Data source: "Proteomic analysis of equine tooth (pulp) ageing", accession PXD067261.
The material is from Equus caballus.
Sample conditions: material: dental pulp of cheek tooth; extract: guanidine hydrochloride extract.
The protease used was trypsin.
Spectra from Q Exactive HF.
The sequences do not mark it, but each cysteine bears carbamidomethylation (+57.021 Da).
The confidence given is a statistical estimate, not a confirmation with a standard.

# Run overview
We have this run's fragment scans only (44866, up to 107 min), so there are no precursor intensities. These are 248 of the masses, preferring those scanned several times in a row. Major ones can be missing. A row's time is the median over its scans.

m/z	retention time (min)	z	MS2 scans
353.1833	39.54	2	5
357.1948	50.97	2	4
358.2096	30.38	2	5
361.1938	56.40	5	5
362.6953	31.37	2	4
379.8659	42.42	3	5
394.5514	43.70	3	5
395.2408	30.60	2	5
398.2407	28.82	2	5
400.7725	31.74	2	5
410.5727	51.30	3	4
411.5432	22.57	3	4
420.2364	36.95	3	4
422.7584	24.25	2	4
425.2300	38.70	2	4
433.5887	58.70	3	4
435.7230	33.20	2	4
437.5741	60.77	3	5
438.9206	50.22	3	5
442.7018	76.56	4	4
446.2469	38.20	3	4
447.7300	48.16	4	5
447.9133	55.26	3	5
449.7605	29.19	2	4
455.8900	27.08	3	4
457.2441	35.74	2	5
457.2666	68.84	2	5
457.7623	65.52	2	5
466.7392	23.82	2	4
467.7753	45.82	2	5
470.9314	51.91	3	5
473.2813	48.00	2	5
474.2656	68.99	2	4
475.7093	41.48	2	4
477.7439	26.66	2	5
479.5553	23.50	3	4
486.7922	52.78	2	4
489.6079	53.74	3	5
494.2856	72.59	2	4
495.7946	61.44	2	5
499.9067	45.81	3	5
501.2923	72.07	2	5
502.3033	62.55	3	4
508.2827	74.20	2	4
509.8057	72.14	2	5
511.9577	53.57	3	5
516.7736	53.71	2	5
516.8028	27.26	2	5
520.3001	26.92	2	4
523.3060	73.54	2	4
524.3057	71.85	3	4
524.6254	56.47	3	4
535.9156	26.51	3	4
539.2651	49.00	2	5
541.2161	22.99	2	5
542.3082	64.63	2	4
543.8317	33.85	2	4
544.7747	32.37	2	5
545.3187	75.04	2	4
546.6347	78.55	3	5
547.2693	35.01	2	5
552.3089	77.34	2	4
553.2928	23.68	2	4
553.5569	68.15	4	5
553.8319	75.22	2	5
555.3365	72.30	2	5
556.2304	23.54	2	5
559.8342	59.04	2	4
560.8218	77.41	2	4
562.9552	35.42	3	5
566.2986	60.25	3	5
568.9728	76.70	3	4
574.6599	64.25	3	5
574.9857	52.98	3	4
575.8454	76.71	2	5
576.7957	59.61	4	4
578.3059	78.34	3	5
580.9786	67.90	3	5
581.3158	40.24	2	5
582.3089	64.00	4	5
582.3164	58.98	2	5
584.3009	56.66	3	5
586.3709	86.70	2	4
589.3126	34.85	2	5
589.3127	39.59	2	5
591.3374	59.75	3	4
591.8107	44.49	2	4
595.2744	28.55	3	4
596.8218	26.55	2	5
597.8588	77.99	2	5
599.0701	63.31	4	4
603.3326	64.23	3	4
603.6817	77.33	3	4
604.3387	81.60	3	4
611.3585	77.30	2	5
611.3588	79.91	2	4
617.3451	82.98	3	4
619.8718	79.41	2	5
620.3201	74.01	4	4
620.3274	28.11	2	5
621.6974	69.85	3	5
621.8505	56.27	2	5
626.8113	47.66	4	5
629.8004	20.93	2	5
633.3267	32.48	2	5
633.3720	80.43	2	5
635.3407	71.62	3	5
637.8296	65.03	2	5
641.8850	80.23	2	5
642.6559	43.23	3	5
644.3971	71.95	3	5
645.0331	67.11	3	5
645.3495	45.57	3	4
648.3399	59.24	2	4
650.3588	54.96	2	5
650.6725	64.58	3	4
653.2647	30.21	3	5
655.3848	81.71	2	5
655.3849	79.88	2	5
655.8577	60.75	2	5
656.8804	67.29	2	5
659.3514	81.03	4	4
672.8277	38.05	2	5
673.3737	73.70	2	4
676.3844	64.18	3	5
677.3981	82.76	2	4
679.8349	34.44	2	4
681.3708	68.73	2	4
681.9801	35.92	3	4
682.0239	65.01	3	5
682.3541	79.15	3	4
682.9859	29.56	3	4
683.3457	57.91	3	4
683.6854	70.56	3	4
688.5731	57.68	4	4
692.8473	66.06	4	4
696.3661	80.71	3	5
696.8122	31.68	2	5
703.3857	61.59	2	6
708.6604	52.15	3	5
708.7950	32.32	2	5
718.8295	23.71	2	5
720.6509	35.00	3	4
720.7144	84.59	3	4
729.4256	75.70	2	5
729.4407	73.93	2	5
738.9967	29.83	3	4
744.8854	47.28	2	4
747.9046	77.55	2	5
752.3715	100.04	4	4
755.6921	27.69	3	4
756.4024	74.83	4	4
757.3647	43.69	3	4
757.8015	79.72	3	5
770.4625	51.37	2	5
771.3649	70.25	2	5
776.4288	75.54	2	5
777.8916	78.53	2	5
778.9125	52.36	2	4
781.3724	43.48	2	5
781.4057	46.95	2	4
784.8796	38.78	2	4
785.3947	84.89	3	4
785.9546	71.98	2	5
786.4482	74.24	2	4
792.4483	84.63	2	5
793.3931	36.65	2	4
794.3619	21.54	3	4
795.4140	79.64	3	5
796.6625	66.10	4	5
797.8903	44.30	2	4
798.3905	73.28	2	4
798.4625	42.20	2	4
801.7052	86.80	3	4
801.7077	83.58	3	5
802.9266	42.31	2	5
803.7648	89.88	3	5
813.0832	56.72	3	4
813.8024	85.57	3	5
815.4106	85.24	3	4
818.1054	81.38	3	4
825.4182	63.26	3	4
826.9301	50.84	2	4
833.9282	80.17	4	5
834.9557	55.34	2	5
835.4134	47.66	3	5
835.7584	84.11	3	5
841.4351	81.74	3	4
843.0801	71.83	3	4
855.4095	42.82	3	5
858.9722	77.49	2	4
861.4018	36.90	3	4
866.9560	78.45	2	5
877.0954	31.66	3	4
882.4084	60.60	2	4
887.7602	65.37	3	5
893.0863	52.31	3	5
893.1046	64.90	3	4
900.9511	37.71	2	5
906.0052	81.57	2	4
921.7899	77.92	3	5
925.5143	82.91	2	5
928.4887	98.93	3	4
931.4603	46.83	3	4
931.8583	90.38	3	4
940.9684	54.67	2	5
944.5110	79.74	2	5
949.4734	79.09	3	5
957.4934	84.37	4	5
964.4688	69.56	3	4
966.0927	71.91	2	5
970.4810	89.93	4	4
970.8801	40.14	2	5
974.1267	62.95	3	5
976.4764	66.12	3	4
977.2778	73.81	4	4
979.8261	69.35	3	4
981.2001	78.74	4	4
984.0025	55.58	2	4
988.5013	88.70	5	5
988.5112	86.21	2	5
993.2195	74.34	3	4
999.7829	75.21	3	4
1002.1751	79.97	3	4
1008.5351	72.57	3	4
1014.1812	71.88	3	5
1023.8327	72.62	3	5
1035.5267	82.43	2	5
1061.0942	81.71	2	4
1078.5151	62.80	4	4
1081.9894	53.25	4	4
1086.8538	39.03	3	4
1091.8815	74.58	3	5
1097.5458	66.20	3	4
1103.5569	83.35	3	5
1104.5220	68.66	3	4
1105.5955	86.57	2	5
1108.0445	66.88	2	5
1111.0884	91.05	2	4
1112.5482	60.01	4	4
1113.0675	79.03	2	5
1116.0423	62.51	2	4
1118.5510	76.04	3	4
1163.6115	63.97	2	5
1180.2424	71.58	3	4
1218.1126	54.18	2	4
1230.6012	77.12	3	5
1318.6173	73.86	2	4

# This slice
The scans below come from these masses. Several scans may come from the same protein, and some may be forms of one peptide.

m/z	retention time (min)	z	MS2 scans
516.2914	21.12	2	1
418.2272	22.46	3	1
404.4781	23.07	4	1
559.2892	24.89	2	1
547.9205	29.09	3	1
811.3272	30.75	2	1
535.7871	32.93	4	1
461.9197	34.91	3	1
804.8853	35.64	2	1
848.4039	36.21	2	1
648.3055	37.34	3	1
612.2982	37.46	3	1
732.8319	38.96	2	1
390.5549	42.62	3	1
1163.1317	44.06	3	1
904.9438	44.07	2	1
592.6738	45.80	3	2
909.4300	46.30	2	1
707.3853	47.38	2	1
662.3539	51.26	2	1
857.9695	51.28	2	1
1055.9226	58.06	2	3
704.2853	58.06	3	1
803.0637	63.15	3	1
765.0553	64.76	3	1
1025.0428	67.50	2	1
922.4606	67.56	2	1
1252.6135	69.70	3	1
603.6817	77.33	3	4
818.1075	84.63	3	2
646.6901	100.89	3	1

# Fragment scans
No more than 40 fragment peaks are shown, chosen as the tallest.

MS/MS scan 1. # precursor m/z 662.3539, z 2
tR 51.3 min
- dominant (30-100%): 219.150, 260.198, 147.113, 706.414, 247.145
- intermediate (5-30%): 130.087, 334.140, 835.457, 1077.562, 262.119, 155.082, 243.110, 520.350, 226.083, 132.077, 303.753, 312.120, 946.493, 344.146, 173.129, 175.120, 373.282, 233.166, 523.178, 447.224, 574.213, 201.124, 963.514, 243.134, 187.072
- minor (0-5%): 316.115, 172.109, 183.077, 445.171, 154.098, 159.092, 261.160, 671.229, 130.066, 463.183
Proposed peptide: VFNQEGEFILK (confidence 0.99)
Annotation: 219.15 is a2, 260.20 is y2, 147.11 is y1, 706.41 is y6, 247.15 is b2, 130.09 is y1-NH3, 334.14 is GEF internal, 835.46 is y7, 1077.56 is y9, 262.12 is FN internal, 243.11 is NQ internal, 520.35 is y4, 946.49 is y8-NH3, 373.28 is y3, 233.17 is FI-CO internal, 447.22 is GEFI internal, 963.51 is y8, 187.07 is EG internal, 316.12 is EGE internal, 261.16 is FI internal, 463.18 is EGEF internal

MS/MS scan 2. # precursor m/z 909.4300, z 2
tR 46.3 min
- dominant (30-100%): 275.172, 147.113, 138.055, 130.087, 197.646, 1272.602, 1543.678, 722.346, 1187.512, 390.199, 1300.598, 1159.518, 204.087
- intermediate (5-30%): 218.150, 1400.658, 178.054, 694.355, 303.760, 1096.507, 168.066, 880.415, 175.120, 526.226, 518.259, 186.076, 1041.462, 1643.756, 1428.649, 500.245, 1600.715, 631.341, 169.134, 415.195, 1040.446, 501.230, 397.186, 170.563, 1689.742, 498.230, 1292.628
Proposed peptide: (pyro)-QEREPVGTCFLQDGAK (confidence 0.99)
Annotation: 275.17 is y3, 147.11 is y1, 130.09 is y1-NH3, 1272.60 is a11, 1543.68 is b13, 722.35 is b6, 1187.51 is b10, 390.20 is y4, 1300.60 is b11, 1159.52 is a10, 218.15 is y2, 1400.66 is a12, 694.36 is a6, 1096.51 is y10, 880.42 is b8, 526.23 is b4, 518.26 is y5, 1428.65 is b12, 500.25 is y5-H2O, 1600.72 is b14, 631.34 is y6, 415.20 is ERE internal, 1040.45 is b9, 501.23 is y5-NH3, 397.19 is b3, 498.23 is a4, 1292.63 is y12

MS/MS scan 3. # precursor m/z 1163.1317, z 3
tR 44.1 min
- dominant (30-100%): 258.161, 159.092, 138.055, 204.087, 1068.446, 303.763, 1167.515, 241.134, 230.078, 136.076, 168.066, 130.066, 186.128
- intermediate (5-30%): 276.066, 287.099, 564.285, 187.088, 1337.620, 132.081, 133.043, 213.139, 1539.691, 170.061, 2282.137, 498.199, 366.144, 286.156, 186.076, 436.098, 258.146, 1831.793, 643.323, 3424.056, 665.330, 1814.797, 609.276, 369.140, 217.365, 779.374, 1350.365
Proposed peptide: WVNDGVCDCCDGTDEYNSGIVCENTCKEK picked at isotope +3 (confidence 0.55); WVNDGVCDCCDGTDEYN(deam)SGIVCENTCKEK picked at isotope +2 (confidence 0.30)
Annotation (top candidate): 258.16 is a2, 159.09 is Imm-W, 1068.45 is y8, 1167.52 is y9, 230.08 is ND internal, 136.08 is Imm-Y, 276.07 is CD internal, 287.10 is NDG internal, 564.29 is y4, 1337.62 is y11, 133.04 is Imm-C(cam), 498.20 is b4-NH3, 286.16 is b2, 436.10 is CDC internal, 258.15 is y2-H2O, 665.33 is y5, 779.37 is y6

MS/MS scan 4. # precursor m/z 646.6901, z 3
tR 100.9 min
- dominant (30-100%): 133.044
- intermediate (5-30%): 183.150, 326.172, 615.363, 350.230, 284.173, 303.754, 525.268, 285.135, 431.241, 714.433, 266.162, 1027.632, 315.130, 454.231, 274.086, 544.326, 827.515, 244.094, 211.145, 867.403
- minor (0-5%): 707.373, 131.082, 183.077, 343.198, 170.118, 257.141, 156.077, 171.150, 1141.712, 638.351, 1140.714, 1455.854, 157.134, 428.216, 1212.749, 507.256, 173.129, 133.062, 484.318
Proposed peptide: (ac)-ACPLDQAISLLVAIFHK (confidence 0.99)
Annotation: 133.04 is Imm-C(cam), 326.17 is PLD internal, 615.36 is y5, 284.17 is y2, 525.27 is PLDQA internal, 431.24 is y3, 714.43 is y6, 266.16 is y2-H2O, 1027.63 is y9, 315.13 is DQA internal, 454.23 is PLDQ internal, 274.09 is b2, 544.33 is y4, 827.52 is y7, 1141.71 is y10 isotope, 638.35 is PLDQAI internal, 1140.71 is y10, 428.22 is LDQA internal

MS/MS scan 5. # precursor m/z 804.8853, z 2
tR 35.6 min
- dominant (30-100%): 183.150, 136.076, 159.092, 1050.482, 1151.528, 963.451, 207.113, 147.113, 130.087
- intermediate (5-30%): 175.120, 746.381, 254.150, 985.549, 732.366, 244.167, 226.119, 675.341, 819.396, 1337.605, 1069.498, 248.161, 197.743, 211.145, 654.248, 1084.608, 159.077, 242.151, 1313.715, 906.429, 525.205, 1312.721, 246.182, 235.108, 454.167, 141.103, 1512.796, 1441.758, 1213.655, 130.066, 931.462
Proposed peptide: ASIWTSGSSGPGSASTR (confidence 0.99)
Annotation: 159.09 is Imm-W, 1050.48 is y12, 1151.53 is y13, 963.45 is y11, 175.12 is y1, 254.15 is b3-H2O, 732.37 is y8, 244.17 is a3, 675.34 is y7, 819.40 is y9, 1337.61 is y14, 159.08 is b2, 906.43 is y10

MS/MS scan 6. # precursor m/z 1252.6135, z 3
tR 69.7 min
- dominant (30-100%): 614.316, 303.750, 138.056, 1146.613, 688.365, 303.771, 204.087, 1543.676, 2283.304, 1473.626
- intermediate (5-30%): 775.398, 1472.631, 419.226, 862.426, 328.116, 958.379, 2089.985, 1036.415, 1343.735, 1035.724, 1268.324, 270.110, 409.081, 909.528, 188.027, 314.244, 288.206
Proposed peptide: KGVPGPPPDSLTPVGPDDAIDALASDFTCSSPTASGQK picked at isotope +3 (confidence 0.60)
Annotation: 1146.61 is b12, 688.37 is y7, 1543.68 is y15, 1473.63 is y14 isotope, 775.40 is y8, 1472.63 is y14, 419.23 is y4, 862.43 is y9, 328.12 is PDD internal, 270.11 is GPD internal

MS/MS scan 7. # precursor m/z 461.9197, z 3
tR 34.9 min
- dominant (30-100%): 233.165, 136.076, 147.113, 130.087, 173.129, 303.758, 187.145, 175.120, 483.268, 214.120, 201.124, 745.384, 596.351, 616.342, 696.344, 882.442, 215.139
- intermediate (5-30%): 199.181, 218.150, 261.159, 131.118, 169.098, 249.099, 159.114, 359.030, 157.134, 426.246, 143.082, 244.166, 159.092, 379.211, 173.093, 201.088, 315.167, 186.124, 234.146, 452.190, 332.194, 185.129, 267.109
Proposed peptide: FLLQHEANVNAK (confidence 0.99)
Annotation: 233.17 is a2, 147.11 is y1, 130.09 is y1-NH3, 201.12 is y2-NH3, 745.38 is y7, 616.34 is y6, 882.44 is y8, 218.15 is y2, 261.16 is b2, 379.21 is LQH internal, 315.17 is y3-NH3, 452.19 is HEAN internal, 332.19 is y3

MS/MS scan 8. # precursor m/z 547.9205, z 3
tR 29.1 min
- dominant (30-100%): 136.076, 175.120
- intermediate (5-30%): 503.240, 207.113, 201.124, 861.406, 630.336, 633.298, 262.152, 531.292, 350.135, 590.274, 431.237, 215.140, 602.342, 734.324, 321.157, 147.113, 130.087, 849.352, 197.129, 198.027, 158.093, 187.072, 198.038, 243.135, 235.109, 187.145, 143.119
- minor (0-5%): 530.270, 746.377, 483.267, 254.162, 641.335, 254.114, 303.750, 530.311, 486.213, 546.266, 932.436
Proposed peptide: RPQTFYDGSSPCAR (confidence 0.99)
Annotation: 136.08 is Imm-Y, 175.12 is y1, 503.24 is y4, 630.34 is b5, 590.27 is y5, 602.34 is a5, 734.32 is y7, 849.35 is y8, 158.09 is y1-NH3, 483.27 is b4, 254.16 is b2, 486.21 is y4-NH3

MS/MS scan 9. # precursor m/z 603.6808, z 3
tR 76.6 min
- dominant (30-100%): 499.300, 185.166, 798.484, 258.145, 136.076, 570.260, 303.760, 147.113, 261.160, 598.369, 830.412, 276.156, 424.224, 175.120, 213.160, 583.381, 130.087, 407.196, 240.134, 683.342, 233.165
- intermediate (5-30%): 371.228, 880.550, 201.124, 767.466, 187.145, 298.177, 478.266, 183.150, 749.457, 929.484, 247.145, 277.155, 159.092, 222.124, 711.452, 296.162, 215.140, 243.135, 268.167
Proposed peptide: VLEKLPSLVFLYMEK (confidence 0.99)
Annotation: 185.17 is a2, 258.15 is y2-H2O, 136.08 is Imm-Y, 570.26 is y4, 147.11 is y1, 261.16 is FL internal, 830.41 is y6, 276.16 is y2, 424.22 is FLY internal, 213.16 is b2, 583.38 is b5, 130.09 is y1-NH3, 407.20 is y3, 683.34 is y5, 233.17 is FL-CO internal, 371.23 is LEK internal, 880.55 is b8, 201.12 is SL internal, 767.47 is b7, 298.18 is LPS internal, 749.46 is b7-H2O, 929.48 is y7, 247.15 is VF internal, 277.16 is LY internal, 215.14 is LE-CO internal, 243.14 is LE internal

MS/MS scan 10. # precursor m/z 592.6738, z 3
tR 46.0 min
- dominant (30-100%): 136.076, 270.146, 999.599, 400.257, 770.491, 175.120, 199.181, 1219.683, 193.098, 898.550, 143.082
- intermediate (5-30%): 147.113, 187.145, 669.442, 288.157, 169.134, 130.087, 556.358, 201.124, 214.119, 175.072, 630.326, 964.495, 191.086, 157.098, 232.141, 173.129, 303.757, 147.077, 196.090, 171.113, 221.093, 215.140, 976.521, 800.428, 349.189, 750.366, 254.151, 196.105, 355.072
Proposed peptide: SSLIGVGYTQTLRPGVK (confidence 0.99)
Annotation: 136.08 is Imm-Y, 270.15 is b3-H2O, 999.60 is y9, 400.26 is y4, 770.49 is y7, 1219.68 is y11, 193.10 is GY-CO internal, 898.55 is y8, 147.11 is y1, 187.15 is TL-CO internal, 669.44 is y6, 288.16 is b3, 130.09 is y1-NH3, 556.36 is y5, 201.12 is SL internal, 214.12 is GVG internal, 175.07 is b2, 157.10 is GV internal, 173.13 is SL-CO internal, 147.08 is a2, 171.11 is IG internal, 221.09 is GY internal, 215.14 is TL internal, 254.15 is PGV internal

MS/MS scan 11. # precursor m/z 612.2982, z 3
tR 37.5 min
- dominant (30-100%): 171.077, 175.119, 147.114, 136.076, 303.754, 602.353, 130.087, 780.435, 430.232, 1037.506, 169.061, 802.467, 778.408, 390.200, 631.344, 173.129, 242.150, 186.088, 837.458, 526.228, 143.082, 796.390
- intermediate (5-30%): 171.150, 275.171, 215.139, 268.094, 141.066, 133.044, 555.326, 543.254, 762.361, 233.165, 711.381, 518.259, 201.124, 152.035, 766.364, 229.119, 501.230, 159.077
Relative to scan 2, this peptide measures about 17.03 Da heavier. The peaks in common include scan 2's y1, y3, y4, y5 and y6. Shifted by that mass: that scan's b4 to 543.25.
Proposed peptide: QEREPVGTCFLQDGAK (confidence 0.99)
Annotation: 147.11 is y1, 130.09 is y1-NH3, 778.41 is y7, 390.20 is y4, 631.34 is y6, 526.23 is b4-NH3, 796.39 is b7, 275.17 is y3, 133.04 is Imm-C(cam), 543.25 is b4, 518.26 is y5, 201.12 is y2-NH3, 501.23 is y5-NH3

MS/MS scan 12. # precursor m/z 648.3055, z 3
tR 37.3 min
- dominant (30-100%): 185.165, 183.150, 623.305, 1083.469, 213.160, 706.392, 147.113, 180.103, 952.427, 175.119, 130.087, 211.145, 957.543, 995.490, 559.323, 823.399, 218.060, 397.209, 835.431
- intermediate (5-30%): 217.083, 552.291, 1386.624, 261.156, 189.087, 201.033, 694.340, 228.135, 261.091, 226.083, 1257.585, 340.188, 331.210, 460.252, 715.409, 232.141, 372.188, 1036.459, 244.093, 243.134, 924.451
Proposed peptide: GCQPIEFDATGNRDYAK picked at isotope +1 (confidence 0.90)
Annotation: 147.11 is y1, 130.09 is y1-NH3, 995.49 is y9, 823.40 is y7, 218.06 is b2, 1386.62 is y12, 1257.59 is y11, 924.45 is y8

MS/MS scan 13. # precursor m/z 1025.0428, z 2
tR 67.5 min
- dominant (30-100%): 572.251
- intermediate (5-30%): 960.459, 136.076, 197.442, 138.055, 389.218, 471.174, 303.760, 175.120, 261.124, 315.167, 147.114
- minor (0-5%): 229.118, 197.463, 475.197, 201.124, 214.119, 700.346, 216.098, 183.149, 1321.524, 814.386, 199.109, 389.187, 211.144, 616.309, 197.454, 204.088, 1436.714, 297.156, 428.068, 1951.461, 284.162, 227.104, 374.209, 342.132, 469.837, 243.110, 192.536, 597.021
Proposed peptide: VNTFSALLLEPYKPPCAQ picked at isotope +1 (confidence 0.85)
Annotation: 572.25 is y5, 960.46 is y8, 136.08 is Imm-Y, 389.22 is PYK internal, 261.12 is PY internal, 315.17 is b3, 475.20 is y4, 214.12 is b2, 700.35 is y6, 216.10 is NT internal, 199.11 is EP-CO internal, 297.16 is b3-H2O, 227.10 is EP internal

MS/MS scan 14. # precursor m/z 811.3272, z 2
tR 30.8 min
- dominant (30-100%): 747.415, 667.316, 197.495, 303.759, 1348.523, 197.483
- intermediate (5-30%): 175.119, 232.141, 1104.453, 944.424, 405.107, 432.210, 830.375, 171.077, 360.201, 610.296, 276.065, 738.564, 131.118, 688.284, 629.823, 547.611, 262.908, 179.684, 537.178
Proposed peptide: ICDECNYGSYQGR (confidence 0.99)
Annotation: 667.32 is y6, 1348.52 is y11, 175.12 is y1, 232.14 is y2, 1104.45 is y9, 944.42 is y8, 405.11 is CDE internal, 830.38 is y7, 360.20 is y3, 610.30 is y5

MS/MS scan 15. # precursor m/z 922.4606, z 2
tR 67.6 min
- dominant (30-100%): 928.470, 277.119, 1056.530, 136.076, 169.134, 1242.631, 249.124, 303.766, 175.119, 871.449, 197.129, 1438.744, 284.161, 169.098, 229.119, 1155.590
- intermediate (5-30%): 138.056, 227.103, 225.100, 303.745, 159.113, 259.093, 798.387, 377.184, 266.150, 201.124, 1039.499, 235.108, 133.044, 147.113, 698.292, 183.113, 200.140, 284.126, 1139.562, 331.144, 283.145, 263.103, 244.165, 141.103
Proposed peptide: FEEPVSVQGPGTFFFR (confidence 0.99)
Annotation: 928.47 is y8, 277.12 is b2, 1056.53 is y9, 169.13 is PV-CO internal, 1242.63 is y11, 249.12 is a2, 175.12 is y1, 871.45 is y7, 197.13 is PV internal, 1438.74 is y13, 284.16 is PVS internal, 1155.59 is y10, 227.10 is EP internal, 259.09 is EE internal, 266.15 is PVS-H2O internal, 1039.50 is y9-NH3

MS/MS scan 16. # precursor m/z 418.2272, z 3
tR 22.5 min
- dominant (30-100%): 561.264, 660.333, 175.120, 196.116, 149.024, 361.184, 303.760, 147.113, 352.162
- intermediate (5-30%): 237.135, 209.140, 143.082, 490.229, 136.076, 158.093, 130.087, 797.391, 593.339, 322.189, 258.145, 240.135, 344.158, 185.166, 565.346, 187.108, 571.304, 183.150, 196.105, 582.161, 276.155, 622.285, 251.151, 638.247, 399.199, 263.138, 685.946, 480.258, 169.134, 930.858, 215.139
Proposed peptide: LKDVHVAEGER (confidence 0.99)
Annotation: 561.26 is y5, 660.33 is y6, 175.12 is y1, 361.18 is y3, 352.16 is DVH internal, 237.14 is VH internal, 209.14 is VH-CO internal, 490.23 is y4, 158.09 is y1-NH3, 797.39 is y7, 593.34 is b5, 344.16 is y3-NH3, 565.35 is a5, 399.20 is y7 2+, 480.26 is KDVH internal

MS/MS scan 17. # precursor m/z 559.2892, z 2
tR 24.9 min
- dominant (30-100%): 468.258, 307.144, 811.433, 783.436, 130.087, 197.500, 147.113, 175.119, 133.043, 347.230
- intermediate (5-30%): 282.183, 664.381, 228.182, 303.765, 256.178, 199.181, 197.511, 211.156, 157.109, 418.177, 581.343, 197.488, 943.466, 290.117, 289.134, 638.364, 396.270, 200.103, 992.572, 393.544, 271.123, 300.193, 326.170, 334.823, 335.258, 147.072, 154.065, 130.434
Proposed peptide: RVPDITECK (confidence 0.99)
Annotation: 468.26 is b4, 307.14 is y2, 811.43 is b7, 783.44 is a7, 130.09 is y1-NH3, 147.11 is y1, 133.04 is Imm-C(cam), 664.38 is b6-H2O, 228.18 is a2, 256.18 is b2, 418.18 is y3-H2O, 581.34 is b5, 943.47 is y8-H2O, 290.12 is y2-NH3, 289.13 is y2-H2O, 326.17 is PDI internal

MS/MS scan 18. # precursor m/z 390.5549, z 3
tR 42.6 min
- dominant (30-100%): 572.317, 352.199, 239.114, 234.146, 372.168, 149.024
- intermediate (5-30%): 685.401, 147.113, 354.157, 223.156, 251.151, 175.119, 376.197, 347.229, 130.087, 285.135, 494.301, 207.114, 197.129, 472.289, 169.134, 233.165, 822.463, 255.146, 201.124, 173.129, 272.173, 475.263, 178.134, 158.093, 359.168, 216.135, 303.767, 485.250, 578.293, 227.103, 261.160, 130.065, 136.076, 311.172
Proposed peptide: ISFHLPVNSR (confidence 0.99)
Annotation: 572.32 is y5, 372.17 is SFH internal, 685.40 is y6, 354.16 is SFH-H2O internal, 175.12 is y1, 376.20 is y3, 822.46 is y7, 201.12 is b2, 173.13 is a2, 475.26 is y4, 158.09 is y1-NH3, 359.17 is y3-NH3, 485.25 is b4, 311.17 is PVN internal

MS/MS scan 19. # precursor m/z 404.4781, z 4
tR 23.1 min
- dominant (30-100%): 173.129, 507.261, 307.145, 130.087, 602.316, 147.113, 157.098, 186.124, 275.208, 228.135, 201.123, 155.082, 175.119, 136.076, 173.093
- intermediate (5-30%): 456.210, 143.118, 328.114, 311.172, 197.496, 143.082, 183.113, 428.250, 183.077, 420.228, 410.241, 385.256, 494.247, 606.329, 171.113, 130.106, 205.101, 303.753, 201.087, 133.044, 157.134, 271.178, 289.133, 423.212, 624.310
Proposed peptide: TVVAGVAAASGKPDDKK picked at isotope +1 (confidence 0.80)
Annotation: 173.13 is a2, 130.09 is y1-NH3, 602.32 is y5, 147.11 is y1, 275.21 is y2, 228.14 is VAG internal, 201.12 is b2, 456.21 is KPDD internal, 328.11 is PDD internal, 183.11 is b2-H2O, 428.25 is b5, 410.24 is b5-H2O

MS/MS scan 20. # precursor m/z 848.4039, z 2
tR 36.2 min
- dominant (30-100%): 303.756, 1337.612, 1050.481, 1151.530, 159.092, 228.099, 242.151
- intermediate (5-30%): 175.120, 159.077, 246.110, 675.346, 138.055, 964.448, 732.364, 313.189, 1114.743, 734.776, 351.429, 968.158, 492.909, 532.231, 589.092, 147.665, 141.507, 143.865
Compared with scan 5, the neutral mass is about 87.04 Da heavier. Shared peaks include that scan's y1, y7, y8, y12, y13 and y14. Shifted by that mass: scan 5's b2 to 246.11 (b3 here).
Proposed peptide: SASIWTSGSSGPGSASTR (confidence 0.90)
Annotation: 1337.61 is y14, 1050.48 is y12, 1151.53 is y13, 159.09 is Imm-W, 228.10 is b3-H2O, 175.12 is y1, 159.08 is b2, 246.11 is b3, 675.35 is y7, 964.45 is b10, 732.36 is y8

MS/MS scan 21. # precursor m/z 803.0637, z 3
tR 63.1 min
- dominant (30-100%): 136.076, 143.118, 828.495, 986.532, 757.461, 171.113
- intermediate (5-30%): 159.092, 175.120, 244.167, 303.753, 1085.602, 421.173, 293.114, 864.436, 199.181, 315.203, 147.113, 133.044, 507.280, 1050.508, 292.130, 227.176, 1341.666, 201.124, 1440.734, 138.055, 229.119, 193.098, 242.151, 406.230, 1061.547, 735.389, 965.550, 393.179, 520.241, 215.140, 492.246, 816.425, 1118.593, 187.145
Proposed peptide: LLCSVIGGTEQAQWEDITGTTK (confidence 0.90)
Annotation: 159.09 is Imm-W, 864.44 is y8, 199.18 is a2, 147.11 is y1, 133.04 is Imm-C(cam), 507.28 is y5, 1050.51 is y9, 227.18 is b2, 406.23 is y4, 735.39 is y7

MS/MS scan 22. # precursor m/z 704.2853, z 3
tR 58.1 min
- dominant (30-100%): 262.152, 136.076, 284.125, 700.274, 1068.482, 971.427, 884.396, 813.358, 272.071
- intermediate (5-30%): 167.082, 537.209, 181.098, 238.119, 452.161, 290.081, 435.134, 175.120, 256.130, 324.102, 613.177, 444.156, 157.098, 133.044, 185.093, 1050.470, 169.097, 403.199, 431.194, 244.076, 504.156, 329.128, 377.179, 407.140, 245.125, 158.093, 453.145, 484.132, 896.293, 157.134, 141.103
Proposed peptide: ECYCPADFPSALYCDSR (confidence 0.99)
Annotation: 262.15 is y2, 136.08 is Imm-Y, 284.13 is PAD internal, 700.27 is y5, 1068.48 is y9, 971.43 is y8, 884.40 is y7, 813.36 is y6, 272.07 is b2-H2O, 167.08 is PS-H2O internal, 537.21 is y4, 238.12 is PSA-H2O internal, 290.08 is b2, 435.13 is b3-H2O, 175.12 is y1, 256.13 is PSA internal, 324.10 is CY internal, 613.18 is b4, 444.16 is CPAD internal, 157.10 is PS-CO internal, 133.04 is Imm-C(cam), 185.09 is PS internal, 1050.47 is y9-H2O, 169.10 is PA internal, 403.20 is FPSA internal, 431.19 is PADF internal, 329.13 is CPA internal, 377.18 is y3, 245.13 is y2-NH3, 158.09 is y1-NH3, 453.15 is b3, 484.13 is CYC internal, 896.29 is b7, 141.10 is PA-CO internal

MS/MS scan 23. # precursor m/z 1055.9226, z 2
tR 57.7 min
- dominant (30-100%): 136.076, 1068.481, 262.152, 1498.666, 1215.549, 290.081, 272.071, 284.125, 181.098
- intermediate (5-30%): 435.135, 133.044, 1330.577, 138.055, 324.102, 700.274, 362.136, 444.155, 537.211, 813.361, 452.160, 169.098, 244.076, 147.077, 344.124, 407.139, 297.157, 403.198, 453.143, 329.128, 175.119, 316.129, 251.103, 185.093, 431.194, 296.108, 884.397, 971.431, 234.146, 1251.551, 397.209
The same neutral mass as scan 22, in a different charge state and at about the same time. Shared peaks include that scan's y1, y2, y4, y5, y6, y7, y8 and y9.
Proposed peptide: ECYCPADFPSALYCDSR (confidence 0.99)
Annotation: 136.08 is Imm-Y, 1068.48 is y9, 262.15 is y2, 1498.67 is y13, 1215.55 is y10, 290.08 is b2, 272.07 is b2-H2O, 284.13 is PAD internal, 435.14 is b3-H2O, 133.04 is Imm-C(cam), 1330.58 is y11, 324.10 is CY internal, 700.27 is y5, 444.16 is CPAD internal, 537.21 is y4, 813.36 is y6, 169.10 is PA internal, 403.20 is FPSA internal, 453.14 is b3, 329.13 is CPA internal, 175.12 is y1, 185.09 is PS internal, 431.19 is PADF internal, 296.11 is CY-CO internal, 884.40 is y7, 971.43 is y8

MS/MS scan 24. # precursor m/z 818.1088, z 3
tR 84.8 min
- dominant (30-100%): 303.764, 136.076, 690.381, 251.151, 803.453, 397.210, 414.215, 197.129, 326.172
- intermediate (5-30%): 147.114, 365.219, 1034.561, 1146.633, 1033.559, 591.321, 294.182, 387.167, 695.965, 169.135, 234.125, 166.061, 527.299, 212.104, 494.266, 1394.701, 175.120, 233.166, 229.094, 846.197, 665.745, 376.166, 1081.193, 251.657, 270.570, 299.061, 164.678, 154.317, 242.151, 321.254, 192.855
Proposed peptide: IHYLYLQNNFITELPVEAFK (confidence 0.99)
Annotation: 136.08 is Imm-Y, 690.38 is y6, 251.15 is b2, 803.45 is b6, 397.21 is PVEA internal, 414.22 is b3, 197.13 is PV internal, 326.17 is PVE internal, 147.11 is y1, 365.22 is y3, 1034.56 is y9 isotope, 1033.56 is y9, 294.18 is y2, 169.14 is PV-CO internal, 527.30 is b4, 494.27 is y4, 229.09 is NN internal, 376.17 is NNF internal, 242.15 is LQ internal

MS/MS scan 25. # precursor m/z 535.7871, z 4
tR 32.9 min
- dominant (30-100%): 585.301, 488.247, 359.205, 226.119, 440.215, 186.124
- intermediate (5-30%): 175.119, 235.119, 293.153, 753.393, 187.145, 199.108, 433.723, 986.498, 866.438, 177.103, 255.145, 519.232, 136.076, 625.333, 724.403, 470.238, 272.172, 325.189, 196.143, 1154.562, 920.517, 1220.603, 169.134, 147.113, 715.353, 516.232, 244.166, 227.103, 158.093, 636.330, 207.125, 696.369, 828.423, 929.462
Proposed peptide: VGKPQVDPVPHGTGSVPESPR (confidence 0.98)
Annotation: 585.30 is y5, 488.25 is y4, 359.21 is y3, 226.12 is PQ internal, 440.22 is PQVD internal, 186.12 is GK internal, 175.12 is y1, 235.12 is PH internal, 293.15 is y5 2+, 753.39 is y7-H2O, 199.11 is PE-CO internal, 986.50 is y10, 255.15 is y2-NH3, 724.40 is b7, 470.24 is y4-H2O, 272.17 is y2, 325.19 is PQV internal, 920.52 is b9, 1220.60 is y12, 227.10 is PE internal, 158.09 is y1-NH3, 207.13 is PH-CO internal, 828.42 is y8, 929.46 is y9

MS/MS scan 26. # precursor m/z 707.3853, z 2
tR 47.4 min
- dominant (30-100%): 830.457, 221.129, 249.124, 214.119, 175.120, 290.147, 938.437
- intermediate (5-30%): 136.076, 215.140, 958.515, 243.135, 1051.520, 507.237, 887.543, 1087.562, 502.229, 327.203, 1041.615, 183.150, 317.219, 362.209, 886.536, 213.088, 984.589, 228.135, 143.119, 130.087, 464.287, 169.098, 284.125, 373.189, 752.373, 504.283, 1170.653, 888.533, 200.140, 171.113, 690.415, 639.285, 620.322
Proposed peptide: VNLEQPLIATCR (confidence 0.99)
Annotation: 830.46 is y7, 214.12 is b2, 175.12 is y1, 958.52 is y8, 507.24 is y4, 1087.56 is y9, 327.20 is b3, 620.32 is y5
Further peaks fit a co-eluting peptide: TFIIGELHPDDR/2 at m/z 706.86, with 249.12 is b2, 290.15 is y2, 362.21 is b3, 502.23 is y4, 639.29 is y5, 752.37 is y6, 938.44 is y8, 1051.52 is y9

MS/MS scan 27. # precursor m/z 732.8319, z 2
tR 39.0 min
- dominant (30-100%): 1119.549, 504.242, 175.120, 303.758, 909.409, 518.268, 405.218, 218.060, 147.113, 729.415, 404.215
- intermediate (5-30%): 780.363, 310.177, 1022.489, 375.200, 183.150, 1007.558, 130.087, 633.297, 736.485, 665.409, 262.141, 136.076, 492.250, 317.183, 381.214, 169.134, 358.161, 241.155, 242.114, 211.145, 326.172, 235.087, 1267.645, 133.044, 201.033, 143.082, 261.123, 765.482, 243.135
Proposed peptide: GCQPIEFDATGNR (confidence 0.99)
Annotation: 1119.55 is y10, 175.12 is y1, 909.41 is y8, 518.27 is y5, 218.06 is b2, 780.36 is y7, 1022.49 is y9, 633.30 is y6, 133.04 is Imm-C(cam)

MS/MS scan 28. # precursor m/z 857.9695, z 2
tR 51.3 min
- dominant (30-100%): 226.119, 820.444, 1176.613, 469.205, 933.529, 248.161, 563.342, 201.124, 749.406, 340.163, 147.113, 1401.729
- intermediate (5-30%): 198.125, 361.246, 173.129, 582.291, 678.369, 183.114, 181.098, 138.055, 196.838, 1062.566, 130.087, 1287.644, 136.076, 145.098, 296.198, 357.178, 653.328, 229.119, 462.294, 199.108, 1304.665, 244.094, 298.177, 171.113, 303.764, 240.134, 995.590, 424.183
Proposed peptide: LSLPQNEIAADTTLTK (confidence 0.99)
Annotation: 226.12 is PQ internal, 820.44 is y8, 1176.61 is y11, 469.21 is PQNE internal, 933.53 is y9, 248.16 is y2, 563.34 is y5, 201.12 is b2, 749.41 is y7, 340.16 is PQN internal, 147.11 is y1, 1401.73 is y13, 198.13 is PQ-CO internal, 361.25 is y3, 173.13 is a2, 582.29 is PQNEI internal, 678.37 is y6, 183.11 is b2-H2O, 1062.57 is y10, 130.09 is y1-NH3, 1287.64 is y12-NH3, 296.20 is b3-H2O, 357.18 is NEI internal, 653.33 is PQNEIA internal, 462.29 is y4, 1304.67 is y12, 244.09 is NE internal, 298.18 is SLP internal

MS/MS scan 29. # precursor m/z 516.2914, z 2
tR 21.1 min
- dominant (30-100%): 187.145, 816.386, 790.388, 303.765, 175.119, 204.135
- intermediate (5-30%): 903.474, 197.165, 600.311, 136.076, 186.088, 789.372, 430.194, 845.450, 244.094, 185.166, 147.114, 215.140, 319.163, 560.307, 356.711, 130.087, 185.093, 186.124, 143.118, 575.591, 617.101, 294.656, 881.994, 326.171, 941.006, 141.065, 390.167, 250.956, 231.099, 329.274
Proposed peptide: KLTELQDGK (confidence 0.99)
Annotation: 790.39 is y7, 204.14 is y2, 903.47 is y8, 430.19 is y4-NH3, 147.11 is y1, 319.16 is y3, 560.31 is y5, 130.09 is y1-NH3, 186.12 is y2-H2O

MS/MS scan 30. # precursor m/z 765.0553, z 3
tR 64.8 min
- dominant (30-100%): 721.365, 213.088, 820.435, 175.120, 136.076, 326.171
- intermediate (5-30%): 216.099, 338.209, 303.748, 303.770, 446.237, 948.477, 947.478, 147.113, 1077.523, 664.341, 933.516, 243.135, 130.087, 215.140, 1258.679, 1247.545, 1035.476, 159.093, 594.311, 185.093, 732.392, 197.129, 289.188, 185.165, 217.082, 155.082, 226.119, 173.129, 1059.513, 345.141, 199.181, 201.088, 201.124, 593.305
Proposed peptide: GATDIDKNGYPDLLVGAFGVDR (confidence 0.90)
Annotation: 721.37 is y7, 213.09 is PD internal, 820.44 is y8, 175.12 is y1, 136.08 is Imm-Y, 326.17 is PDL internal, 446.24 is y4, 664.34 is y6, 933.52 is y9, 1258.68 is y12, 1247.55 is b12, 1035.48 is b10, 185.09 is PD-CO internal, 217.08 is TD internal, 345.14 is b4, 593.31 is y5

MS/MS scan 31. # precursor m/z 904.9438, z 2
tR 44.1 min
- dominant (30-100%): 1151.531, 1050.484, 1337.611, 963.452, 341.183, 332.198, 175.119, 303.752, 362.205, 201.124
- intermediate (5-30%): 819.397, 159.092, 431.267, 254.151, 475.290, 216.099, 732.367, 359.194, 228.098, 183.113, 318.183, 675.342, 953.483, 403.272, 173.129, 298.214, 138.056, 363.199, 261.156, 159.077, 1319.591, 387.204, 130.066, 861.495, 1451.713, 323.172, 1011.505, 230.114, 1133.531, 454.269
Against scan 20, the neutral mass is about 113.08 Da heavier. Recurring here: that scan's y1, y7, y8, y12, y13 and y14. Moved by the same mass: scan 20's b3 to 359.19 (b4 here).
Proposed peptide: LSASIWTSGSSGPGSASTR (confidence 0.99)
Annotation: 1151.53 is y13, 1050.48 is y12, 1337.61 is y14, 963.45 is y11, 341.18 is b4-H2O, 175.12 is y1, 201.12 is b2, 819.40 is y9, 159.09 is Imm-W, 254.15 is b3-H2O, 216.10 is GSA internal, 732.37 is y8, 359.19 is b4, 183.11 is b2-H2O, 675.34 is y7, 173.13 is a2, 363.20 is y3, 159.08 is SA internal, 1319.59 is y14-H2O, 387.20 is SIW internal, 1133.53 is y13-H2O, 454.27 is b5-H2O

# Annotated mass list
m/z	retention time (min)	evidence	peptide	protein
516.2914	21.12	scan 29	KLTELQDGK	PRKCSH
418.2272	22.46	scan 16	LKDVHVAEGER	MYLK
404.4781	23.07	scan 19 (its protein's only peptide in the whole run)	TVVAGVAAASGKPDDKK picked at isotope +1 (uncertain)	CAST, if the peptide is right (rests on one peptide)
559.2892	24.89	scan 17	RVPDITECK	NDUFB10
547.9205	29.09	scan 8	RPQTFYDGSSPCAR	S-methyl-5'-thioadenosine phosphorylase (A0A3Q2HNX5)
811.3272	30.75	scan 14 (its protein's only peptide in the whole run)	ICDECNYGSYQGR	PHF5A (rests on one peptide)
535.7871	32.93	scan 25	VGKPQVDPVPHGTGSVPESPR	FGA
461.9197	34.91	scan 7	FLLQHEANVNAK	ANK1
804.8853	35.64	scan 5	ASIWTSGSSGPGSASTR	FGA
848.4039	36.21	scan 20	SASIWTSGSSGPGSASTR	FGA
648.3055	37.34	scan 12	GCQPIEFDATGNRDYAK picked at isotope +1	FAM171B
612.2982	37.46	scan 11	QEREPVGTCFLQDGAK	FAM171B
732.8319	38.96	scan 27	GCQPIEFDATGNR	FAM171B
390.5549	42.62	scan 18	ISFHLPVNSR	TMED10
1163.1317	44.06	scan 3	WVNDGVCDCCDGTDEYNSGIVCENTCKEK picked at isotope +3 (uncertain)	PRKCSH
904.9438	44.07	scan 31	LSASIWTSGSSGPGSASTR	FGA
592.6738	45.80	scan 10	SSLIGVGYTQTLRPGVK	Non-selective voltage-gated ion channel VDAC2 (K9K2M3)
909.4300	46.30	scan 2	(pyro)-QEREPVGTCFLQDGAK	FAM171B
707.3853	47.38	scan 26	VNLEQPLIATCR	TST
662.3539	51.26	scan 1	VFNQEGEFILK	TRIM2
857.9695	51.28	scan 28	LSLPQNEIAADTTLTK	EML4
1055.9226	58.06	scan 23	ECYCPADFPSALYCDSR	PRELP
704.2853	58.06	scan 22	ECYCPADFPSALYCDSR	PRELP
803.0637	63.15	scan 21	LLCSVIGGTEQAQWEDITGTTK	ANK1
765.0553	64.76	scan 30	GATDIDKNGYPDLLVGAFGVDR	FAM171B
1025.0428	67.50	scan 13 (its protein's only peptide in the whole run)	VNTFSALLLEPYKPPCAQ picked at isotope +1	GET3 (rests on one peptide)
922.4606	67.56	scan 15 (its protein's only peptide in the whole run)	FEEPVSVQGPGTFFFR	PLXNB2 (rests on one peptide)
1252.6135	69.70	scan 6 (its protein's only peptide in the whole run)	KGVPGPPPDSLTPVGPDDAIDALASDFTCSSPTASGQK picked at isotope +3 (uncertain)	CAST, if the peptide is right (rests on one peptide)
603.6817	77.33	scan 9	VLEKLPSLVFLYMEK	PRELP
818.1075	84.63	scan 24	IHYLYLQNNFITELPVEAFK	PRELP
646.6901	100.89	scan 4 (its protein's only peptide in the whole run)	(ac)-ACPLDQAISLLVAIFHK	S100A6 (rests on one peptide)

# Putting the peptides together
- Scans 2, 11, 12, 27 and 30: 4 peptides of Integrin alpha-V (FAM171B, A0A5F5PGU3). These scans cover residues 96-112, 150-165 and 404-425 of its 1011 residues.
- Scans 3 and 29: 2 peptides of Glucosidase 2 subunit beta (PRKCSH, F6WTL6). These scans cover residues 195-223 and 262-270 of its 640 residues.
- Scans 5, 20, 25 and 31: 4 peptides of Fibrinogen alpha chain (FGA, A0A3Q2HTG2). These scans cover residues 264-284 and 393-411 of its 733 residues.
- Scans 7 and 21: 2 peptides of Ankyrin-1 (ANK1, A0A3Q2H0W2). These scans cover residues 752-763 and 1213-1234 of its 1921 residues.
- Scans 9, 22, 23 and 24: 3 peptides of Proline and arginine rich end leucine rich repeat protein (PRELP, A0A5F5PMQ1). These scans cover residues 95-111, 123-142 and 164-178 of its 401 residues.